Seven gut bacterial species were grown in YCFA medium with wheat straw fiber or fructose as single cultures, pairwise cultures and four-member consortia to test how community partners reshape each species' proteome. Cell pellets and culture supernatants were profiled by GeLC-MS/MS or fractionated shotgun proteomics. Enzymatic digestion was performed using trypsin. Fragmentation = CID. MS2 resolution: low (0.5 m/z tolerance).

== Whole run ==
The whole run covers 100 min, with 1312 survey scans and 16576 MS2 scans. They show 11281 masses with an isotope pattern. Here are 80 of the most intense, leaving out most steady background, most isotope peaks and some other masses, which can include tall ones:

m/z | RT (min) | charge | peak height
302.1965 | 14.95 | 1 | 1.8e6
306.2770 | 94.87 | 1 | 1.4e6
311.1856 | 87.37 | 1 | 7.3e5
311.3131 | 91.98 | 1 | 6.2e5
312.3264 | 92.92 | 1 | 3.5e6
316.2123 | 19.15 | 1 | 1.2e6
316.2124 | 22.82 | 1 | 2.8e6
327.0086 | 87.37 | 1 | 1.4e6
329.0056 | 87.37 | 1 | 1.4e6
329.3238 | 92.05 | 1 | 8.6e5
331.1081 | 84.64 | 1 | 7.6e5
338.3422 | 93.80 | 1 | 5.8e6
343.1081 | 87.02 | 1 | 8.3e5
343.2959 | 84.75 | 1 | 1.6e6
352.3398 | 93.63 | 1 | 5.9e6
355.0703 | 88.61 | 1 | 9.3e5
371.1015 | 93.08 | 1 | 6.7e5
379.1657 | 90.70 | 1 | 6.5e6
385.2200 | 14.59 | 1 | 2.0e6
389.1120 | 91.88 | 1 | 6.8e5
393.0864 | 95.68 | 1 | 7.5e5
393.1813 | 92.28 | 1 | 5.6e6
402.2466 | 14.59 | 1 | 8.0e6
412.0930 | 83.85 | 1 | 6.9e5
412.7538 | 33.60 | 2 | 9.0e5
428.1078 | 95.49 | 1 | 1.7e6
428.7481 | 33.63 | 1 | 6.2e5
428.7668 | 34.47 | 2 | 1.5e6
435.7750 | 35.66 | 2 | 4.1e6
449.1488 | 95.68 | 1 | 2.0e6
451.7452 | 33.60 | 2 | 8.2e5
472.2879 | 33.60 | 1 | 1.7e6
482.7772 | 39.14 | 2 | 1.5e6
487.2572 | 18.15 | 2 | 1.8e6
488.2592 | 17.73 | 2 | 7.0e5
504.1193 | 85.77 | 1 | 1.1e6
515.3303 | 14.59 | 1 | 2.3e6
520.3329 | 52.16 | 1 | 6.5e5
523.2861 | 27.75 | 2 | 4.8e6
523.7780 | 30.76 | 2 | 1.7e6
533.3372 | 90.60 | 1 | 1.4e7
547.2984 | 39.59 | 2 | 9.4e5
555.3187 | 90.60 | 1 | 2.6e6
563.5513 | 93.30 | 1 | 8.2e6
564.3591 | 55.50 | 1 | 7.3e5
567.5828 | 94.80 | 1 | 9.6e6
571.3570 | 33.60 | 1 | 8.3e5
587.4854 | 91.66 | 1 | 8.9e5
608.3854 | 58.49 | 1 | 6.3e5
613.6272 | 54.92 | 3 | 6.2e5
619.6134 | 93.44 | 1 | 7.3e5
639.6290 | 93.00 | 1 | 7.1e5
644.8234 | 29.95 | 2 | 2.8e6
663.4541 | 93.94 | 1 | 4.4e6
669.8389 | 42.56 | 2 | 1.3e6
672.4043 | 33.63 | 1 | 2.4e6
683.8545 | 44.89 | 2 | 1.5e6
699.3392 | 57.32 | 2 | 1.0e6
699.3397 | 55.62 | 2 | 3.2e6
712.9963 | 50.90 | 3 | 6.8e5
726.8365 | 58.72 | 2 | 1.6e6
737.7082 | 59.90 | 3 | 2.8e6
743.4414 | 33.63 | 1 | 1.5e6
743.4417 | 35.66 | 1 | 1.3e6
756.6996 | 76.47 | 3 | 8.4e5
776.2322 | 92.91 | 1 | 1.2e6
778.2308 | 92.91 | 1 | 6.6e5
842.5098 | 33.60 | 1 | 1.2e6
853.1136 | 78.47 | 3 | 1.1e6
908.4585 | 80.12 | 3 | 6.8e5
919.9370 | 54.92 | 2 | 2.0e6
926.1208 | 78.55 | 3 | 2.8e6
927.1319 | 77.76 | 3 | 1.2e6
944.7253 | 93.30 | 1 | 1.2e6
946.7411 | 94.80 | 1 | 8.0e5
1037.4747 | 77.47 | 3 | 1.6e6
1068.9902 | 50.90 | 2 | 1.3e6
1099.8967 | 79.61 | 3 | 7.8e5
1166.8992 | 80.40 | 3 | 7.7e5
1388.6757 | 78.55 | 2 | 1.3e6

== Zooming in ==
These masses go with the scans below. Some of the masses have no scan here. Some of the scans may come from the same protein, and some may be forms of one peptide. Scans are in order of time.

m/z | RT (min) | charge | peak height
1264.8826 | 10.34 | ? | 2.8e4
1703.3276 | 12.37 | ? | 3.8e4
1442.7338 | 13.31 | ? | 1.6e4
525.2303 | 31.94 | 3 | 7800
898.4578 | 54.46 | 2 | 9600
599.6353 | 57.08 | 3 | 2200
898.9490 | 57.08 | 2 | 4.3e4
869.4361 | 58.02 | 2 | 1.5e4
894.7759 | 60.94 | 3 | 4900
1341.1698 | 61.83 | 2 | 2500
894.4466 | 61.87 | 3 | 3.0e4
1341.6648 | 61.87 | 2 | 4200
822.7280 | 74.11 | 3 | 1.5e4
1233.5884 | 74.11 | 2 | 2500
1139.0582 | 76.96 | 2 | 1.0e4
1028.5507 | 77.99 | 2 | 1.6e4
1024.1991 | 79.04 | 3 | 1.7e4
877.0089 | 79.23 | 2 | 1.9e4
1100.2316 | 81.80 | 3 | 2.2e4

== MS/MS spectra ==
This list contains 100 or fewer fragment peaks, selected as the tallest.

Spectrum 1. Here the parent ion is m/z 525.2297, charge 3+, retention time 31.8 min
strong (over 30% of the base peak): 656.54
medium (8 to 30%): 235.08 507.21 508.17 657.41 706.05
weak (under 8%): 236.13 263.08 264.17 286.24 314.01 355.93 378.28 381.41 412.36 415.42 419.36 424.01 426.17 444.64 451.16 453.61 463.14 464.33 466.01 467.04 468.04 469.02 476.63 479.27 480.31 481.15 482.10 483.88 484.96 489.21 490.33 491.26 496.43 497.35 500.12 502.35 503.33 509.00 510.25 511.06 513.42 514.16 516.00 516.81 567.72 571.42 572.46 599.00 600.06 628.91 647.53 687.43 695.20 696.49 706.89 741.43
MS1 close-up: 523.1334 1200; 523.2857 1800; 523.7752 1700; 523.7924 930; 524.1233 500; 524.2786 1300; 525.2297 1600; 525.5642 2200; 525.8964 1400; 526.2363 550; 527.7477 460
Best hit: YVDDEEHDPDALR (prob. 99%)
From: Sulfate permease, SulP family (SAMN02745229_03108, A0A1M6BAC1, Butyrivibrio fibrisolvens)
Fragment ions: {"y(5)": 571.42, "y(10)++": 599.00, "y(11)++": 656.54, "y(12)++": 706.05, "b(2)": 263.08, "b(8)++": 502.35, "a(2)": 235.08, "y(5) isotope": 572.46}

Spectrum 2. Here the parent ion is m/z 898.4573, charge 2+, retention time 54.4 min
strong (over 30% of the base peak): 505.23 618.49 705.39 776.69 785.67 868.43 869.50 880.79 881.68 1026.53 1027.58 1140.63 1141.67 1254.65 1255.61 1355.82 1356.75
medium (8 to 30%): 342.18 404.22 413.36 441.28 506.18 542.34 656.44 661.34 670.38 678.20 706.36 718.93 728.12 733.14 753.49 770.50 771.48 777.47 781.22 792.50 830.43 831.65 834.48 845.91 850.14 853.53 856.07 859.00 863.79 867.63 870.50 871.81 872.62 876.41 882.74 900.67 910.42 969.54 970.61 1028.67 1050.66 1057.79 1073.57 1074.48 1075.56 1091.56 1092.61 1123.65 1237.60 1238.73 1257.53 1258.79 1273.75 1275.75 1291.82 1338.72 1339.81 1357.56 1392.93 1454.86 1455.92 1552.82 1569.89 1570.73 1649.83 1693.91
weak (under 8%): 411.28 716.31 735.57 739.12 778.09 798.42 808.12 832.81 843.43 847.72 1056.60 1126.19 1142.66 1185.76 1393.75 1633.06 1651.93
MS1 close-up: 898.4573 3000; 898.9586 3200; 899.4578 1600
Best hit: IIDVTNNGTYSLTDAAK (prob. 99%)
From: ABC-2 type transport system permease protein (SAMN02745229_01064, A0A1M5WLI4, Butyrivibrio fibrisolvens)
Fragment ions: {"y(4)": 404.22, "y(5)": 505.23, "y(6)": 618.49, "y(7)": 705.39, "y(8)": 868.43, "y(9)": 969.54, "y(10)": 1026.53, "y(11)": 1140.63, "y(12)": 1254.65, "y(13)": 1355.82, "y(14)": 1454.86, "y(14)++": 728.12, "y(15)": 1569.89, "y(15)++": 785.67, "b(3)": 342.18, "b(4)": 441.28, "b(5)": 542.34, "b(6)": 656.44, "b(7)": 770.50, "b(10)": 1091.56, "b(12)": 1291.82, "b(16)": 1649.83, "y(12)-NH3": 1237.60, "b(7)-NH3": 753.49, "b(9)-H2O": 910.42, "b(10)-H2O": 1073.57, "b(12)-H2O": 1273.75, "a(4)": 413.36, "y(5) isotope": 506.18, "y(7) isotope": 706.36, "y(8) isotope": 869.50, "y(9) isotope": 970.61, "y(10) isotope": 1027.58, "b(10) isotope": 1092.61, "y(11) isotope": 1141.67, "y(12)-NH3 isotope": 1238.73, "y(12) isotope": 1255.61, "y(13) isotope": 1356.75, "y(14) isotope": 1455.92, "y(15) isotope": 1570.73}

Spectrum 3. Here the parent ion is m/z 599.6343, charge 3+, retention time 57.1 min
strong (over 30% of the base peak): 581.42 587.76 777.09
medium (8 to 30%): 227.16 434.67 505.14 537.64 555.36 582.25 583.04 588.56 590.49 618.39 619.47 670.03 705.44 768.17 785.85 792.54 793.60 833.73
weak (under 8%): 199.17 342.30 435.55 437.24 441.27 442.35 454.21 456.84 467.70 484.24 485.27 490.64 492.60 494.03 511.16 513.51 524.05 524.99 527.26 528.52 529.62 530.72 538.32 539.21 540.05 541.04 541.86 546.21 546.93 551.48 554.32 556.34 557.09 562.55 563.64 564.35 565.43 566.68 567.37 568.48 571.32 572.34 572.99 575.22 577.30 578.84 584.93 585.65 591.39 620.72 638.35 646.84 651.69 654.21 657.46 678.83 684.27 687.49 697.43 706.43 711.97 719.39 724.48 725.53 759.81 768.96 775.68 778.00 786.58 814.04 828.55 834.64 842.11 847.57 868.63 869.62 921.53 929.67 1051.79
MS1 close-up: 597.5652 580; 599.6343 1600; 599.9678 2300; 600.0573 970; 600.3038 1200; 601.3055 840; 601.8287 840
Against scan 2, this peptide measures about 0.98 Da heavier. Shared peaks include scan 2's b(3), b(4), y(6), y(7) and y(15)++.
Best hit: IIDVTNN[Deamidated]GTYSLTDAAK (prob. 95%)
From: ABC-2 type transport system permease protein (SAMN02745229_01064, A0A1M5WLI4, Butyrivibrio fibrisolvens)
Fragment ions: {"y(6)": 618.39, "y(7)": 705.44, "y(8)++": 434.67, "y(11)++": 571.32, "y(15)++": 785.85, "b(2)": 227.16, "b(3)": 342.30, "b(4)": 441.27, "b(11)++": 590.49, "y(13)-H2O++": 670.03, "y(15)-H2O++": 777.09, "b(11)-H2O++": 581.42, "a(2)": 199.17, "y(7) isotope": 706.43}

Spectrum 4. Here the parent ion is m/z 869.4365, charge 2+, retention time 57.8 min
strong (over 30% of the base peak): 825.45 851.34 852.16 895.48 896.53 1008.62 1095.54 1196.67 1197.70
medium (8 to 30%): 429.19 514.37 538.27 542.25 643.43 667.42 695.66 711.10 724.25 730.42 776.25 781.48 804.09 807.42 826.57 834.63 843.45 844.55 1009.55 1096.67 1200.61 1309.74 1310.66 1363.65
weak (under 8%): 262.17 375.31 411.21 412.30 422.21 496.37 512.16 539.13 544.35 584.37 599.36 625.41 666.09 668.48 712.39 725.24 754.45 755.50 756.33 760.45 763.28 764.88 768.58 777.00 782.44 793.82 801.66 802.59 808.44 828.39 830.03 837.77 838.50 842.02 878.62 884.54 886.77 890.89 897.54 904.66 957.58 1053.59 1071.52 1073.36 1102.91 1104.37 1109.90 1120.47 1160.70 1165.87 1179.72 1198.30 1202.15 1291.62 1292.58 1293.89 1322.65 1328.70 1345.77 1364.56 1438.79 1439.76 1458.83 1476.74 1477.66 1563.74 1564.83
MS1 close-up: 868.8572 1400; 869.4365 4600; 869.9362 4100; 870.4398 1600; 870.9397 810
Best hit: GEIEITSINNEYLSR (prob. 99%)
From: Glucose-1-phosphate thymidylyltransferase (SAMN02745229_02746, A0A1M5ZVS7, Butyrivibrio fibrisolvens)
Fragment ions: {"y(2)": 262.17, "y(3)": 375.31, "y(4)": 538.27, "y(5)": 667.42, "y(6)": 781.48, "y(7)": 895.48, "y(8)": 1008.62, "y(9)": 1095.54, "y(10)": 1196.67, "y(11)": 1309.74, "y(12)": 1438.79, "b(4)": 429.19, "b(5)": 542.25, "b(6)": 643.43, "b(7)": 730.42, "b(8)": 843.45, "b(9)": 957.58, "b(10)": 1071.52, "b(11)": 1200.61, "b(12)": 1363.65, "b(13)": 1476.74, "b(14)": 1563.74, "y(11)-H2O": 1291.62, "y(12)-H2O++": 711.10, "b(4)-H2O": 411.21, "b(6)-H2O": 625.41, "b(7)-H2O": 712.39, "b(8)-H2O": 825.45, "b(10)-H2O": 1053.59, "b(12)-H2O": 1345.77, "b(13)-H2O": 1458.83, "a(5)": 514.37, "y(4) isotope": 539.13, "y(5) isotope": 668.48, "y(6) isotope": 782.44, "b(8)-H2O isotope": 826.57, "b(8) isotope": 844.55, "y(7) isotope": 896.53, "y(8) isotope": 1009.55, "y(9) isotope": 1096.67, "y(10) isotope": 1197.70, "y(11) isotope": 1310.66, "b(12) isotope": 1364.56, "y(12) isotope": 1439.76, "b(13) isotope": 1477.66, "b(14) isotope": 1564.83}

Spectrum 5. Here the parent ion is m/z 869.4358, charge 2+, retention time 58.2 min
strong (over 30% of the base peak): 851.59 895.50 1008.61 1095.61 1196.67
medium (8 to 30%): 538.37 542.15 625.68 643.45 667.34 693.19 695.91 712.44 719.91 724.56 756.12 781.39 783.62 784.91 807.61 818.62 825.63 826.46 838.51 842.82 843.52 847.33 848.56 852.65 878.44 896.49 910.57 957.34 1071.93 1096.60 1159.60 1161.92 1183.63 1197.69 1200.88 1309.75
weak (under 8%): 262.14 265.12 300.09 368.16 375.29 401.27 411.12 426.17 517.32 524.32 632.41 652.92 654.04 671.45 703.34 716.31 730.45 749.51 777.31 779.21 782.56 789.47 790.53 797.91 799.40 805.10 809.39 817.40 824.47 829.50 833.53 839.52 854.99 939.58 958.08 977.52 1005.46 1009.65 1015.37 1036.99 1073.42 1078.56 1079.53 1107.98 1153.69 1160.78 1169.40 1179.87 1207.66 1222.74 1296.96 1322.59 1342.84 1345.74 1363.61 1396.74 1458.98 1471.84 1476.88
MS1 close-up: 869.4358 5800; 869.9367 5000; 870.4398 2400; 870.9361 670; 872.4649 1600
Same precursor as scan 4 and at about the same time. Recurring here: scan 4's y(4), y(5), y(6), y(7), y(8), y(9), y(10) and y(11).
Best hit: GEIEITSINNEYLSR (prob. 99%)
From: Glucose-1-phosphate thymidylyltransferase (SAMN02745229_02746, A0A1M5ZVS7, Butyrivibrio fibrisolvens)
Fragment ions: {"y(2)": 262.14, "y(3)": 375.29, "y(4)": 538.37, "y(5)": 667.34, "y(6)": 781.39, "y(7)": 895.50, "y(8)": 1008.61, "y(9)": 1095.61, "y(10)": 1196.67, "y(11)": 1309.75, "y(12)++": 719.91, "b(6)": 643.45, "b(7)": 730.45, "b(8)": 843.52, "b(12)": 1363.61, "b(13)": 1476.88, "y(7)-NH3": 878.44, "y(9)-NH3": 1078.56, "b(5)-H2O": 524.32, "b(7)-H2O": 712.44, "b(9)-H2O": 939.58, "b(11)-NH3": 1183.63, "b(12)-H2O": 1345.74, "a(4)": 401.27, "y(6) isotope": 782.56, "y(7) isotope": 896.49, "y(8) isotope": 1009.65, "y(9) isotope": 1096.60, "y(10) isotope": 1197.69}

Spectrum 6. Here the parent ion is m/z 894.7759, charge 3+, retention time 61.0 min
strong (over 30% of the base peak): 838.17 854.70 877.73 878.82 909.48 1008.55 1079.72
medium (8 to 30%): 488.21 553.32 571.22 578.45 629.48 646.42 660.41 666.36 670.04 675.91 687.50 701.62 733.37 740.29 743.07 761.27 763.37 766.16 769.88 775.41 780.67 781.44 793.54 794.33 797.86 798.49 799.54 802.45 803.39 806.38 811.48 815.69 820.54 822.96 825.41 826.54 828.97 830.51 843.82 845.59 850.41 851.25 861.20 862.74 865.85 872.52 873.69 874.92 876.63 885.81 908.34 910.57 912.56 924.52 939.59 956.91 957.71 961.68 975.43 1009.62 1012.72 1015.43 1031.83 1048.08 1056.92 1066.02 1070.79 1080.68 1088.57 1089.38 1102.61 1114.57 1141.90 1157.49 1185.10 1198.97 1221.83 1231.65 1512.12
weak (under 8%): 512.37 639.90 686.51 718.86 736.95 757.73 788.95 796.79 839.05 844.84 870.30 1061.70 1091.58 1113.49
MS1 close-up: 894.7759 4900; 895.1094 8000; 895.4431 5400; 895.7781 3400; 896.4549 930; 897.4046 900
Best hit: ALSETSATTIIGGGDSAAAVN[Deamidated]QLGYADK (prob. 80%) or ALSETSATTIIGGGDSAAAVNQ[Deamidated]LGYADK (prob. 10%)
The doubt is over which residue is modified.
From: Phosphoglycerate kinase (pgk, A0A1M6EF15, Butyrivibrio fibrisolvens)
Fragment ions, assuming the first: {"y(5)": 553.32, "y(6)": 666.36, "y(8)": 909.48, "y(9)": 1008.55, "y(10)": 1079.72, "y(17)++": 797.86, "y(18)++": 854.70, "y(20)++": 961.68, "y(24)++": 1141.90, "b(7)": 660.41, "b(11)": 1088.57, "b(18)++": 802.45, "b(19)++": 838.17, "y(10)-H2O": 1061.70, "y(17)-H2O++": 788.95, "a(8)": 733.37, "y(8) isotope": 910.57, "y(9) isotope": 1009.62, "y(10) isotope": 1080.68, "b(11) isotope": 1089.38}

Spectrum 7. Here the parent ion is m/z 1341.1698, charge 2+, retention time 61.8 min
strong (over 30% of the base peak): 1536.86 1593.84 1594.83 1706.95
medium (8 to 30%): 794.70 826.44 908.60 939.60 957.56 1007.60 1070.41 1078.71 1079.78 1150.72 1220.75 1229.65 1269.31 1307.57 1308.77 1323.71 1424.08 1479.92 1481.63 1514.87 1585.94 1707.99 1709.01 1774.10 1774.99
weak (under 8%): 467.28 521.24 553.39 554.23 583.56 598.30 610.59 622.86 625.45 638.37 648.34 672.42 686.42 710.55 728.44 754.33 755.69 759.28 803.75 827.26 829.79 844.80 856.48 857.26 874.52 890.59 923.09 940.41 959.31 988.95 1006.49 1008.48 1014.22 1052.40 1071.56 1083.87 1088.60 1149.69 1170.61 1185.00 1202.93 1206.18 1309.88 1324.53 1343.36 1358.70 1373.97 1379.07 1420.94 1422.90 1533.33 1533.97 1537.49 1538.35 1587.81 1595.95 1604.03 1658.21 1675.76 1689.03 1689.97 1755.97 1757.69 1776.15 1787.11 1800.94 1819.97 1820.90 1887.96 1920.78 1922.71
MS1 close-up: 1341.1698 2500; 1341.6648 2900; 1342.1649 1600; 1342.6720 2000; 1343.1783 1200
Best hit: ALSETSATTIIGGGDSAAAVNQLGYADK (prob. 99%)
From: Phosphoglycerate kinase (pgk, A0A1M6EF15, Butyrivibrio fibrisolvens)
Fragment ions: {"y(5)": 553.39, "y(7)": 794.70, "y(8)": 908.60, "y(9)": 1007.60, "y(10)": 1078.71, "y(11)": 1149.69, "y(12)": 1220.75, "y(14)": 1422.90, "y(15)": 1479.92, "y(16)": 1536.86, "y(17)": 1593.84, "y(18)": 1706.95, "y(19)": 1819.97, "b(11)": 1088.60, "b(18)": 1604.03, "b(20)": 1774.10, "b(21)": 1887.96, "y(8)-H2O": 890.59, "y(18)-H2O": 1689.03, "b(10)-H2O": 957.56, "b(17)-H2O": 1514.87, "b(18)-H2O": 1585.94, "b(20)-H2O": 1755.97, "y(9) isotope": 1008.48, "y(10) isotope": 1079.78, "y(17) isotope": 1594.83, "y(18) isotope": 1707.99, "b(20) isotope": 1774.99, "y(19) isotope": 1820.90}

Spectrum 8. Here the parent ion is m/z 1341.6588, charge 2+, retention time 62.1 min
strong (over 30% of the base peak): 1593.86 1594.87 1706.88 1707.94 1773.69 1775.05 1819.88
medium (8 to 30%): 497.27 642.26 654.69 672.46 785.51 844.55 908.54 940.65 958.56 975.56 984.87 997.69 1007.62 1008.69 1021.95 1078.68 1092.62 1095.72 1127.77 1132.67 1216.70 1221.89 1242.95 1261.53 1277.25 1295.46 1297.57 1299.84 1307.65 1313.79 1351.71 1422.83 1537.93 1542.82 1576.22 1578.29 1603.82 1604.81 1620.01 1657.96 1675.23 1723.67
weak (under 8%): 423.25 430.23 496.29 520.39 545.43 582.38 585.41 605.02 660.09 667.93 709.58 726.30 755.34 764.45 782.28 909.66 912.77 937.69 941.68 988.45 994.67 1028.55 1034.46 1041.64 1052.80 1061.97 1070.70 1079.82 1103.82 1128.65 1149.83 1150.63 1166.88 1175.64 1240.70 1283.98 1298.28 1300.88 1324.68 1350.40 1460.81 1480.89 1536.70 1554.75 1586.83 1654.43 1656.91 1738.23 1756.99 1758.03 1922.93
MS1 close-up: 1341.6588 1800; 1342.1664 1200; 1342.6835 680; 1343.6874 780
Best hit: ALSETSATTIIGGGDSAAAVNQLGYADK at M+1 (prob. 75%)
From: Phosphoglycerate kinase (pgk, A0A1M6EF15, Butyrivibrio fibrisolvens), if the peptide is right
Fragment ions: {"y(4)": 496.29, "y(8)": 908.54, "y(9)": 1007.62, "y(10)": 1078.68, "y(11)": 1149.83, "y(13)": 1307.65, "y(14)": 1422.83, "y(16)": 1536.70, "y(17)": 1593.86, "y(18)": 1706.88, "y(19)": 1819.88, "b(10)": 975.56, "b(18)": 1603.82, "b(20)": 1773.69, "b(7)-H2O": 642.26, "b(9)-H2O": 844.55, "b(11)-H2O": 1070.70, "b(12)-H2O": 1127.77, "b(19)-H2O": 1656.91, "y(8) isotope": 909.66, "y(9) isotope": 1008.69, "y(10) isotope": 1079.82, "b(12)-H2O isotope": 1128.65, "y(17) isotope": 1594.87, "b(18) isotope": 1604.81, "y(18) isotope": 1707.94}

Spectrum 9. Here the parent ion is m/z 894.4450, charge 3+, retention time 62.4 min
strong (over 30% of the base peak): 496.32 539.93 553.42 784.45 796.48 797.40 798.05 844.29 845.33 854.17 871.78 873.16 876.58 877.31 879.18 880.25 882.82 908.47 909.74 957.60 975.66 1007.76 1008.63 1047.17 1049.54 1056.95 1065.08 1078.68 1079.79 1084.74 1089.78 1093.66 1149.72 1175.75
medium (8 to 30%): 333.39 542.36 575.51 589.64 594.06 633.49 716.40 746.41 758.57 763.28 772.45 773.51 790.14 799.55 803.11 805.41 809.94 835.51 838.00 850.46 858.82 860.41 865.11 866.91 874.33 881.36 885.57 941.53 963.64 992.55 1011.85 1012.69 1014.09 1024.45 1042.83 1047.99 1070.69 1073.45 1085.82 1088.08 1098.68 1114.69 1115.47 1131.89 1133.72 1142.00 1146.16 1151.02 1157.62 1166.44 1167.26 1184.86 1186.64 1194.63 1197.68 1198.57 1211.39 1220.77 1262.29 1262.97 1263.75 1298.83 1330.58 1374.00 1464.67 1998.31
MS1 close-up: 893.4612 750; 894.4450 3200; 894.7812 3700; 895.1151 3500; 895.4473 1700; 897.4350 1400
The same neutral mass as scan 7, in a different charge state. The peaks in common include scan 7's y(5), y(8), y(9), y(10), y(11) and y(12).
Best hit: ALSETSATTIIGGGDSAAAVNQLGYADK (prob. 90%)
From: Phosphoglycerate kinase (pgk, A0A1M6EF15, Butyrivibrio fibrisolvens)
Fragment ions: {"y(3)": 333.39, "y(4)": 496.32, "y(5)": 553.42, "y(8)": 908.47, "y(9)": 1007.76, "y(10)": 1078.68, "y(10)++": 539.93, "y(11)": 1149.72, "y(11)++": 575.51, "y(12)": 1220.77, "y(17)++": 797.40, "y(18)++": 854.17, "y(21)++": 1011.85, "y(22)++": 1047.17, "b(10)": 975.66, "b(19)++": 838.00, "b(22)++": 1008.63, "b(23)++": 1065.08, "b(24)++": 1093.66, "b(10)-H2O": 957.60, "b(11)-H2O": 1070.69, "b(24)-H2O++": 1084.74, "y(10) isotope": 1079.79}

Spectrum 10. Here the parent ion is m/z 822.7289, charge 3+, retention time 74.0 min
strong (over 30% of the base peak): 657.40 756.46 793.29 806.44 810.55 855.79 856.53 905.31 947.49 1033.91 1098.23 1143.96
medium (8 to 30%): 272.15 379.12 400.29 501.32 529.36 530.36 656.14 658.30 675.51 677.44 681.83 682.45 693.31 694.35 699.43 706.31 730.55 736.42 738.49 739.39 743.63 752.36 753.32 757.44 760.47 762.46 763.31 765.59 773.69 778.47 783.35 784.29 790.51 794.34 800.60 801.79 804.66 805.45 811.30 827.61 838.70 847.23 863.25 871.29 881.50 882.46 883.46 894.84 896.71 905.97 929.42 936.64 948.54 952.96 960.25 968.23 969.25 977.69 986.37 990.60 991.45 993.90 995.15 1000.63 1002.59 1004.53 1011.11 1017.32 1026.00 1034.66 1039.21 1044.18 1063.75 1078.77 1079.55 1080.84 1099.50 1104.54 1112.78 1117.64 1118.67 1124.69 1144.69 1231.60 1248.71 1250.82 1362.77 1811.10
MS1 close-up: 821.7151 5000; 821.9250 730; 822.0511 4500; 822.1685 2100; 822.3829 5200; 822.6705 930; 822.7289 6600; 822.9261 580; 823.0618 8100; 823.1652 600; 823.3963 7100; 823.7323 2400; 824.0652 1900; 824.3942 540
Best hit: ELFGDGSQLGLNMNYAVQEQPR (prob. 99%)
From: Glucose-1-phosphate thymidylyltransferase (SAMN02745229_02746, A0A1M5ZVS7, Butyrivibrio fibrisolvens)
Fragment ions: {"y(2)": 272.15, "y(3)": 400.29, "y(4)": 529.36, "y(5)": 657.40, "y(6)": 756.46, "y(7)": 827.61, "y(8)": 990.60, "y(9)": 1104.54, "y(11)++": 675.51, "y(13)++": 760.47, "y(17)++": 952.96, "y(19)++": 1039.21, "y(20)++": 1112.78, "b(7)": 706.31, "b(9)": 947.49, "b(10)": 1004.53, "b(11)": 1117.64, "b(12)": 1231.60, "b(13)": 1362.77, "b(13)++": 681.83, "b(16)++": 855.79, "b(17)++": 905.31, "b(19)++": 1033.91, "b(20)++": 1098.23, "y(6)-H2O": 738.49, "a(8)": 806.44, "y(5) isotope": 658.30, "y(6) isotope": 757.44, "b(9) isotope": 948.54, "y(8) isotope": 991.45, "b(11) isotope": 1118.67}

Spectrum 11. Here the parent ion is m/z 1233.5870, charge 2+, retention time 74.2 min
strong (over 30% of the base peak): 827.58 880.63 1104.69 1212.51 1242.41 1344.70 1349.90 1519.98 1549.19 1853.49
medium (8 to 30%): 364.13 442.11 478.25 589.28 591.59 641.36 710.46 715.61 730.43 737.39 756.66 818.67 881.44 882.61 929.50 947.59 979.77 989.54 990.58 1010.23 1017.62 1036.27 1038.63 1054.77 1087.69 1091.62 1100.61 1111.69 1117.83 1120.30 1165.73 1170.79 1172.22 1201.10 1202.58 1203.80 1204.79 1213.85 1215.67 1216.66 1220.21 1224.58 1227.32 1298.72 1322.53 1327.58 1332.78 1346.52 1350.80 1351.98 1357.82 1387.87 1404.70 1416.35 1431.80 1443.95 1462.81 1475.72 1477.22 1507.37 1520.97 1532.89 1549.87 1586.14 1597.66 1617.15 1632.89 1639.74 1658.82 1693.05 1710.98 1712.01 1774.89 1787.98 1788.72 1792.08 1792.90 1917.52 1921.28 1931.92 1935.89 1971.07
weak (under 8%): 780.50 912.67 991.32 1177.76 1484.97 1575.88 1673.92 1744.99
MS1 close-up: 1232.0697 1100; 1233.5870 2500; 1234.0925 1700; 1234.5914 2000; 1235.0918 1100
Same neutral mass as scan 10, at another charge and at about the same time. Shared peaks include scan 10's b(9), b(11), y(6), y(7), y(8) and y(9).
Best hit: ELFGDGSQLGLNMNYAVQEQPR (prob. 99%)
From: Glucose-1-phosphate thymidylyltransferase (SAMN02745229_02746, A0A1M5ZVS7, Butyrivibrio fibrisolvens)
Fragment ions: {"y(6)": 756.66, "y(7)": 827.58, "y(8)": 990.58, "y(9)": 1104.69, "y(11)": 1349.90, "y(12)": 1462.81, "y(13)": 1519.98, "y(14)": 1632.89, "b(9)": 947.59, "b(11)": 1117.83, "b(15)": 1639.74, "b(16)": 1710.98, "y(9)-NH3": 1087.69, "b(9)-H2O": 929.50, "b(11)-NH3": 1100.61, "b(12)-H2O": 1213.85, "b(13)-H2O": 1344.70, "b(17)-H2O": 1792.08, "b(17)-NH3": 1792.90, "precursor-H2O++": 1224.58, "y(11) isotope": 1350.80, "y(13) isotope": 1520.97}

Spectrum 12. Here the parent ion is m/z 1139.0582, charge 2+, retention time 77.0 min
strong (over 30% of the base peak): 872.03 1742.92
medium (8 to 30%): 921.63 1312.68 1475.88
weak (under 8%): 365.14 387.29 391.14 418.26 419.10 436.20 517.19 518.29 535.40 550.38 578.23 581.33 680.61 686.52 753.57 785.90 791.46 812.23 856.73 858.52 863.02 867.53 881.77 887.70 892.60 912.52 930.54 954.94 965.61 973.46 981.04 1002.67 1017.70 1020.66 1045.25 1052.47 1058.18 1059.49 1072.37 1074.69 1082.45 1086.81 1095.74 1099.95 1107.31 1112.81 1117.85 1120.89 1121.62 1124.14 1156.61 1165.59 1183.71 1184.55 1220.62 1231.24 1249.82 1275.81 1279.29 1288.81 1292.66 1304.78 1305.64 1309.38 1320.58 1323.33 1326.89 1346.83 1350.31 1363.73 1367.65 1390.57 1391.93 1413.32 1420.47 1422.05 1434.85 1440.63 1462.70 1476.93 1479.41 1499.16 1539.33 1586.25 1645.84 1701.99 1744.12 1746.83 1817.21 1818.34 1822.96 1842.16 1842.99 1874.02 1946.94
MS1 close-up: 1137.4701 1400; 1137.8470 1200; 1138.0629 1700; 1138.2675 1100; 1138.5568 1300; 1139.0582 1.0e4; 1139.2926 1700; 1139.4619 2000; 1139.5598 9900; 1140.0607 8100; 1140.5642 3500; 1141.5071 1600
Best hit: SNYAVPGLYFYDNDVVEIAK (prob. 99%)
From: Glucose-1-phosphate thymidylyltransferase (SAMN02745229_02746, A0A1M5ZVS7, Butyrivibrio fibrisolvens)
Fragment ions: {"y(9)": 1002.67, "y(10)": 1165.59, "y(11)": 1312.68, "y(12)": 1475.88, "y(15)": 1742.92, "y(15)++": 872.03, "y(16)": 1842.16, "y(16)++": 921.63, "b(4)": 436.20, "b(5)": 535.40, "b(9)": 965.61, "b(10)": 1112.81, "b(12)": 1390.57, "y(15)-H2O++": 863.02, "b(4)-H2O": 418.26, "b(5)-NH3": 518.29, "y(12) isotope": 1476.93, "y(16) isotope": 1842.99}

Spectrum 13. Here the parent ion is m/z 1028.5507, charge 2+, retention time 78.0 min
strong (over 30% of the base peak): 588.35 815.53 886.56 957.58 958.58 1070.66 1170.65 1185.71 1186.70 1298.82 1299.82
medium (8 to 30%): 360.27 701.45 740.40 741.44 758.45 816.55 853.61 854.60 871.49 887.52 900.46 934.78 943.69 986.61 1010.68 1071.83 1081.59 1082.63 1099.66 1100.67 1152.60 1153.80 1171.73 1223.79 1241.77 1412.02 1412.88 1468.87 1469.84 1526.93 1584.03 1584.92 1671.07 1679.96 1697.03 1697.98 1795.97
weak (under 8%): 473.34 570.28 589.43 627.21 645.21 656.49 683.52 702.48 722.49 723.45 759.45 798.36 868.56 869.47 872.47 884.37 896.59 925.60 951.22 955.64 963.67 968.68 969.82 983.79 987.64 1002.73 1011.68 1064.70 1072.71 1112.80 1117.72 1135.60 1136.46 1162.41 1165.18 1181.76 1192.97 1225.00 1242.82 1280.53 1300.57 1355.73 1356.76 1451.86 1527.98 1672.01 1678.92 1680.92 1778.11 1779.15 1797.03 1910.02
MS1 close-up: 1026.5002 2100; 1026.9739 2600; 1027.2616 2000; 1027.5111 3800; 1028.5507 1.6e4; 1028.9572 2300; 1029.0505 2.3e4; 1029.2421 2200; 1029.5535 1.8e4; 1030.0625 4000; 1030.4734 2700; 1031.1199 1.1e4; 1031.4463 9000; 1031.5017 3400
Best hit: GISQSGDILDLAANIDIVNK (prob. 99%)
From: Protein RecA (recA, A0A1M5SQZ9, Butyrivibrio fibrisolvens)
Fragment ions: {"y(3)": 360.27, "y(5)": 588.35, "y(6)": 701.45, "y(7)": 815.53, "y(8)": 886.56, "y(9)": 957.58, "y(10)": 1070.66, "y(11)": 1185.71, "y(12)": 1298.82, "y(13)": 1412.02, "y(14)": 1526.93, "y(15)": 1584.03, "y(16)": 1671.07, "y(18)++": 943.69, "b(8)": 758.45, "b(9)": 871.49, "b(10)": 986.61, "b(11)": 1099.66, "b(12)": 1170.65, "b(13)": 1241.77, "b(14)": 1355.73, "b(15)": 1468.87, "b(17)": 1697.03, "b(18)": 1795.97, "b(19)": 1910.02, "y(6)-H2O": 683.52, "y(8)-H2O": 868.56, "y(8)-NH3": 869.47, "y(18)-H2O++": 934.78, "b(8)-H2O": 740.40, "b(9)-H2O": 853.61, "b(10)-H2O": 968.68, "b(11)-H2O": 1081.59, "b(11)-NH3": 1082.63, "b(12)-H2O": 1152.60, "b(13)-H2O": 1223.79, "b(15)-NH3": 1451.86, "b(17)-H2O": 1678.92, "b(17)-NH3": 1679.96, "b(18)-H2O": 1778.11, "y(5) isotope": 589.43, "y(6) isotope": 702.48, "b(8) isotope": 759.45, "y(7) isotope": 816.55, "b(9) isotope": 872.47, "y(8) isotope": 887.52, "y(9) isotope": 958.58, "b(10)-H2O isotope": 969.82, "b(10) isotope": 987.64, "y(10) isotope": 1071.83, "b(11) isotope": 1100.67, "b(12) isotope": 1171.73, "y(11) isotope": 1186.70, "b(13) isotope": 1242.82, "y(12) isotope": 1299.82, "b(14) isotope": 1356.76, "y(13) isotope": 1412.88, "b(15) isotope": 1469.84, "y(14) isotope": 1527.98, "y(15) isotope": 1584.92, "y(16) isotope": 1672.01, "b(17)-NH3 isotope": 1680.92, "b(17) isotope": 1697.98, "b(18) isotope": 1797.03}

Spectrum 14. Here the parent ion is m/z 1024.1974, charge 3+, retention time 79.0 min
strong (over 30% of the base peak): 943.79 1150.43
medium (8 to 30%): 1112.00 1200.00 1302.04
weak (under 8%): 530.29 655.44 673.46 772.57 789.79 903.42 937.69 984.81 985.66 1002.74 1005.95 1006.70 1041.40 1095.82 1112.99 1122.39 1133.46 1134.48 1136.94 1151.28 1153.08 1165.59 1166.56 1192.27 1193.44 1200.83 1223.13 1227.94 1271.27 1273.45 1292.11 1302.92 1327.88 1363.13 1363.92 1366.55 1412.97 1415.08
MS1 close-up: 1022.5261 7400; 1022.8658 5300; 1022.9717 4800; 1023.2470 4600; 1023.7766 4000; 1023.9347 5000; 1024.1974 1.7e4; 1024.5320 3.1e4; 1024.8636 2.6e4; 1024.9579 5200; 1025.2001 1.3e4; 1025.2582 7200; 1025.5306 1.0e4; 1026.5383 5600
Best hit: ELPEGFVPDTTFVLVDTDKYVGVFNLR (prob. 90%)
From: Predicted acetyltransferase (SAMN02745229_01227, A0A1M5X273, Butyrivibrio fibrisolvens)
Fragment ions: {"y(20)++": 1150.43, "y(21)++": 1200.00, "y(22)++": 1273.45, "y(23)++": 1302.04, "y(24)++": 1366.55, "y(25)++": 1415.08, "b(7)": 772.57}

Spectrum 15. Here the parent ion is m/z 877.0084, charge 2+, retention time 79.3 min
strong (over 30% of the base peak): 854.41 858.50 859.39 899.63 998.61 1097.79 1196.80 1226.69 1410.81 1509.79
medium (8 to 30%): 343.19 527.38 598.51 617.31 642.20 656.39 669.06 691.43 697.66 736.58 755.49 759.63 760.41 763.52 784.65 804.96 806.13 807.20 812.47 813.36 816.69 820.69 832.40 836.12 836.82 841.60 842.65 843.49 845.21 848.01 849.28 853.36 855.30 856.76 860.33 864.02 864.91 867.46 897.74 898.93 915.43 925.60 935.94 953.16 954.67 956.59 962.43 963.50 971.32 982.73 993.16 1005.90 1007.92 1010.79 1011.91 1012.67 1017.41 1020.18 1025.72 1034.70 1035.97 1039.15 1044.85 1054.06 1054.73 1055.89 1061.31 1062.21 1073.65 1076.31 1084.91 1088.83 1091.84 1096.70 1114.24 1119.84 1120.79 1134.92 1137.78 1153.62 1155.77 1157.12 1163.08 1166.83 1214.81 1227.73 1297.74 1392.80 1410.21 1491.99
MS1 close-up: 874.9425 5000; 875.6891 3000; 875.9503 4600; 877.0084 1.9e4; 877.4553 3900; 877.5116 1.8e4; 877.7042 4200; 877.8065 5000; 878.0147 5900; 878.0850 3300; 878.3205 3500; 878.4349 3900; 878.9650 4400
Best hit: SGAIDIVVVDSVAALVPK (prob. 99%)
From: Protein RecA (recA, A0A1M5SQZ9, Butyrivibrio fibrisolvens)
Fragment ions: {"y(3)": 343.19, "y(5)": 527.38, "y(6)": 598.51, "y(8)": 784.65, "y(9)": 899.63, "y(10)": 998.61, "y(11)": 1097.79, "y(12)": 1196.80, "b(7)": 656.39, "b(8)": 755.49, "b(9)": 854.41, "b(13)": 1226.69, "b(14)": 1297.74, "b(15)": 1410.81, "b(16)": 1509.79, "b(15)-H2O": 1392.80, "b(9) isotope": 855.30, "b(13) isotope": 1227.73}

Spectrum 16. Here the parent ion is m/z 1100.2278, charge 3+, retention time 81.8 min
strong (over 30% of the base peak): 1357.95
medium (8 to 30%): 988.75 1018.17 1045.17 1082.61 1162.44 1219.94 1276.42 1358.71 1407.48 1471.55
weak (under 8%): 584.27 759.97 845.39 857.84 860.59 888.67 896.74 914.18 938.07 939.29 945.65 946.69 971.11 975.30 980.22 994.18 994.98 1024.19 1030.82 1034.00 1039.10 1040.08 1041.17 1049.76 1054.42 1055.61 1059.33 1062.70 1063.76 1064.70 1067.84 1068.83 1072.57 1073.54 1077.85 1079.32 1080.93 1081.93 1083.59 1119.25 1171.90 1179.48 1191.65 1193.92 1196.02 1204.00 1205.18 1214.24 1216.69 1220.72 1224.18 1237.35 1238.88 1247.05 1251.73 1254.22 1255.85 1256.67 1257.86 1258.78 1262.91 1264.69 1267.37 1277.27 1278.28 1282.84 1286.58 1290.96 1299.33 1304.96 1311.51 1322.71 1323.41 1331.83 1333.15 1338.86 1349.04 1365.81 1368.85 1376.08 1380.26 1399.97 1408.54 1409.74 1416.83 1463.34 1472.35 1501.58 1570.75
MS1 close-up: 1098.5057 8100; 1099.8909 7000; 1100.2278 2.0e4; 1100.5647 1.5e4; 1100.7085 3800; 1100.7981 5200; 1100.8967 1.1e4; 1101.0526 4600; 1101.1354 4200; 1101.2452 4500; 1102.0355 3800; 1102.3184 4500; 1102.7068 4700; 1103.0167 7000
Best hit: no peptide assigned

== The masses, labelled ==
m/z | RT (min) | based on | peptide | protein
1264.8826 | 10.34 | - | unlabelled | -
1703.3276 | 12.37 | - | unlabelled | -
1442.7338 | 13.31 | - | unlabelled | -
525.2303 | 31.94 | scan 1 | YVDDEEHDPDALR | Sulfate permease, SulP family (A0A1M6BAC1)
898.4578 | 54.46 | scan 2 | IIDVTNNGTYSLTDAAK | ABC-2 type transport system permease protein (A0A1M5WLI4)
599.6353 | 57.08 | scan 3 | IIDVTNN[Deamidated]GTYSLTDAAK | ABC-2 type transport system permease protein (A0A1M5WLI4)
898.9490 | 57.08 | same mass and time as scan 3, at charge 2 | IIDVTNN[Deamidated]GTYSLTDAAK | ABC-2 type transport system permease protein (A0A1M5WLI4)
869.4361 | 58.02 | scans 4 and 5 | GEIEITSINNEYLSR | Glucose-1-phosphate thymidylyltransferase (A0A1M5ZVS7)
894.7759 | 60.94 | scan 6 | ALSETSATTIIGGGDSAAAVN[Deamidated]QLGYADK (site uncertain) | pgk
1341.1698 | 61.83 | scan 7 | ALSETSATTIIGGGDSAAAVNQLGYADK | pgk
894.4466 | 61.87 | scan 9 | ALSETSATTIIGGGDSAAAVNQLGYADK | pgk
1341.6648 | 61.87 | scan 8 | ALSETSATTIIGGGDSAAAVNQLGYADK at M+1 (uncertain) | pgk, if the peptide is right
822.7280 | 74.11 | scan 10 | ELFGDGSQLGLNMNYAVQEQPR | Glucose-1-phosphate thymidylyltransferase (A0A1M5ZVS7)
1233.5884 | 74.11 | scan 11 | ELFGDGSQLGLNMNYAVQEQPR | Glucose-1-phosphate thymidylyltransferase (A0A1M5ZVS7)
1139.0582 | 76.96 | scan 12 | SNYAVPGLYFYDNDVVEIAK | Glucose-1-phosphate thymidylyltransferase (A0A1M5ZVS7)
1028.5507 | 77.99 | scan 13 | GISQSGDILDLAANIDIVNK | recA
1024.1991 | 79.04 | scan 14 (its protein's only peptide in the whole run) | ELPEGFVPDTTFVLVDTDKYVGVFNLR | Predicted acetyltransferase (A0A1M5X273) (rests on one peptide)
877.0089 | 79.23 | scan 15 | SGAIDIVVVDSVAALVPK | recA
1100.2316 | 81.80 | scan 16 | unlabelled | -

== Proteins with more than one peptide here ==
- Scans 4, 5, 10, 11 and 12: 3 peptides of Glucose-1-phosphate thymidylyltransferase (SAMN02745229_02746, A0A1M5ZVS7, Butyrivibrio fibrisolvens). These scans cover residues 63-84, 170-189 and 197-211 of its 293 residues.
- Scans 13 and 15: 2 peptides of Protein RecA (recA, A0A1M5SQZ9, Butyrivibrio fibrisolvens). These scans cover residues 136-153 and 268-287 of its 365 residues.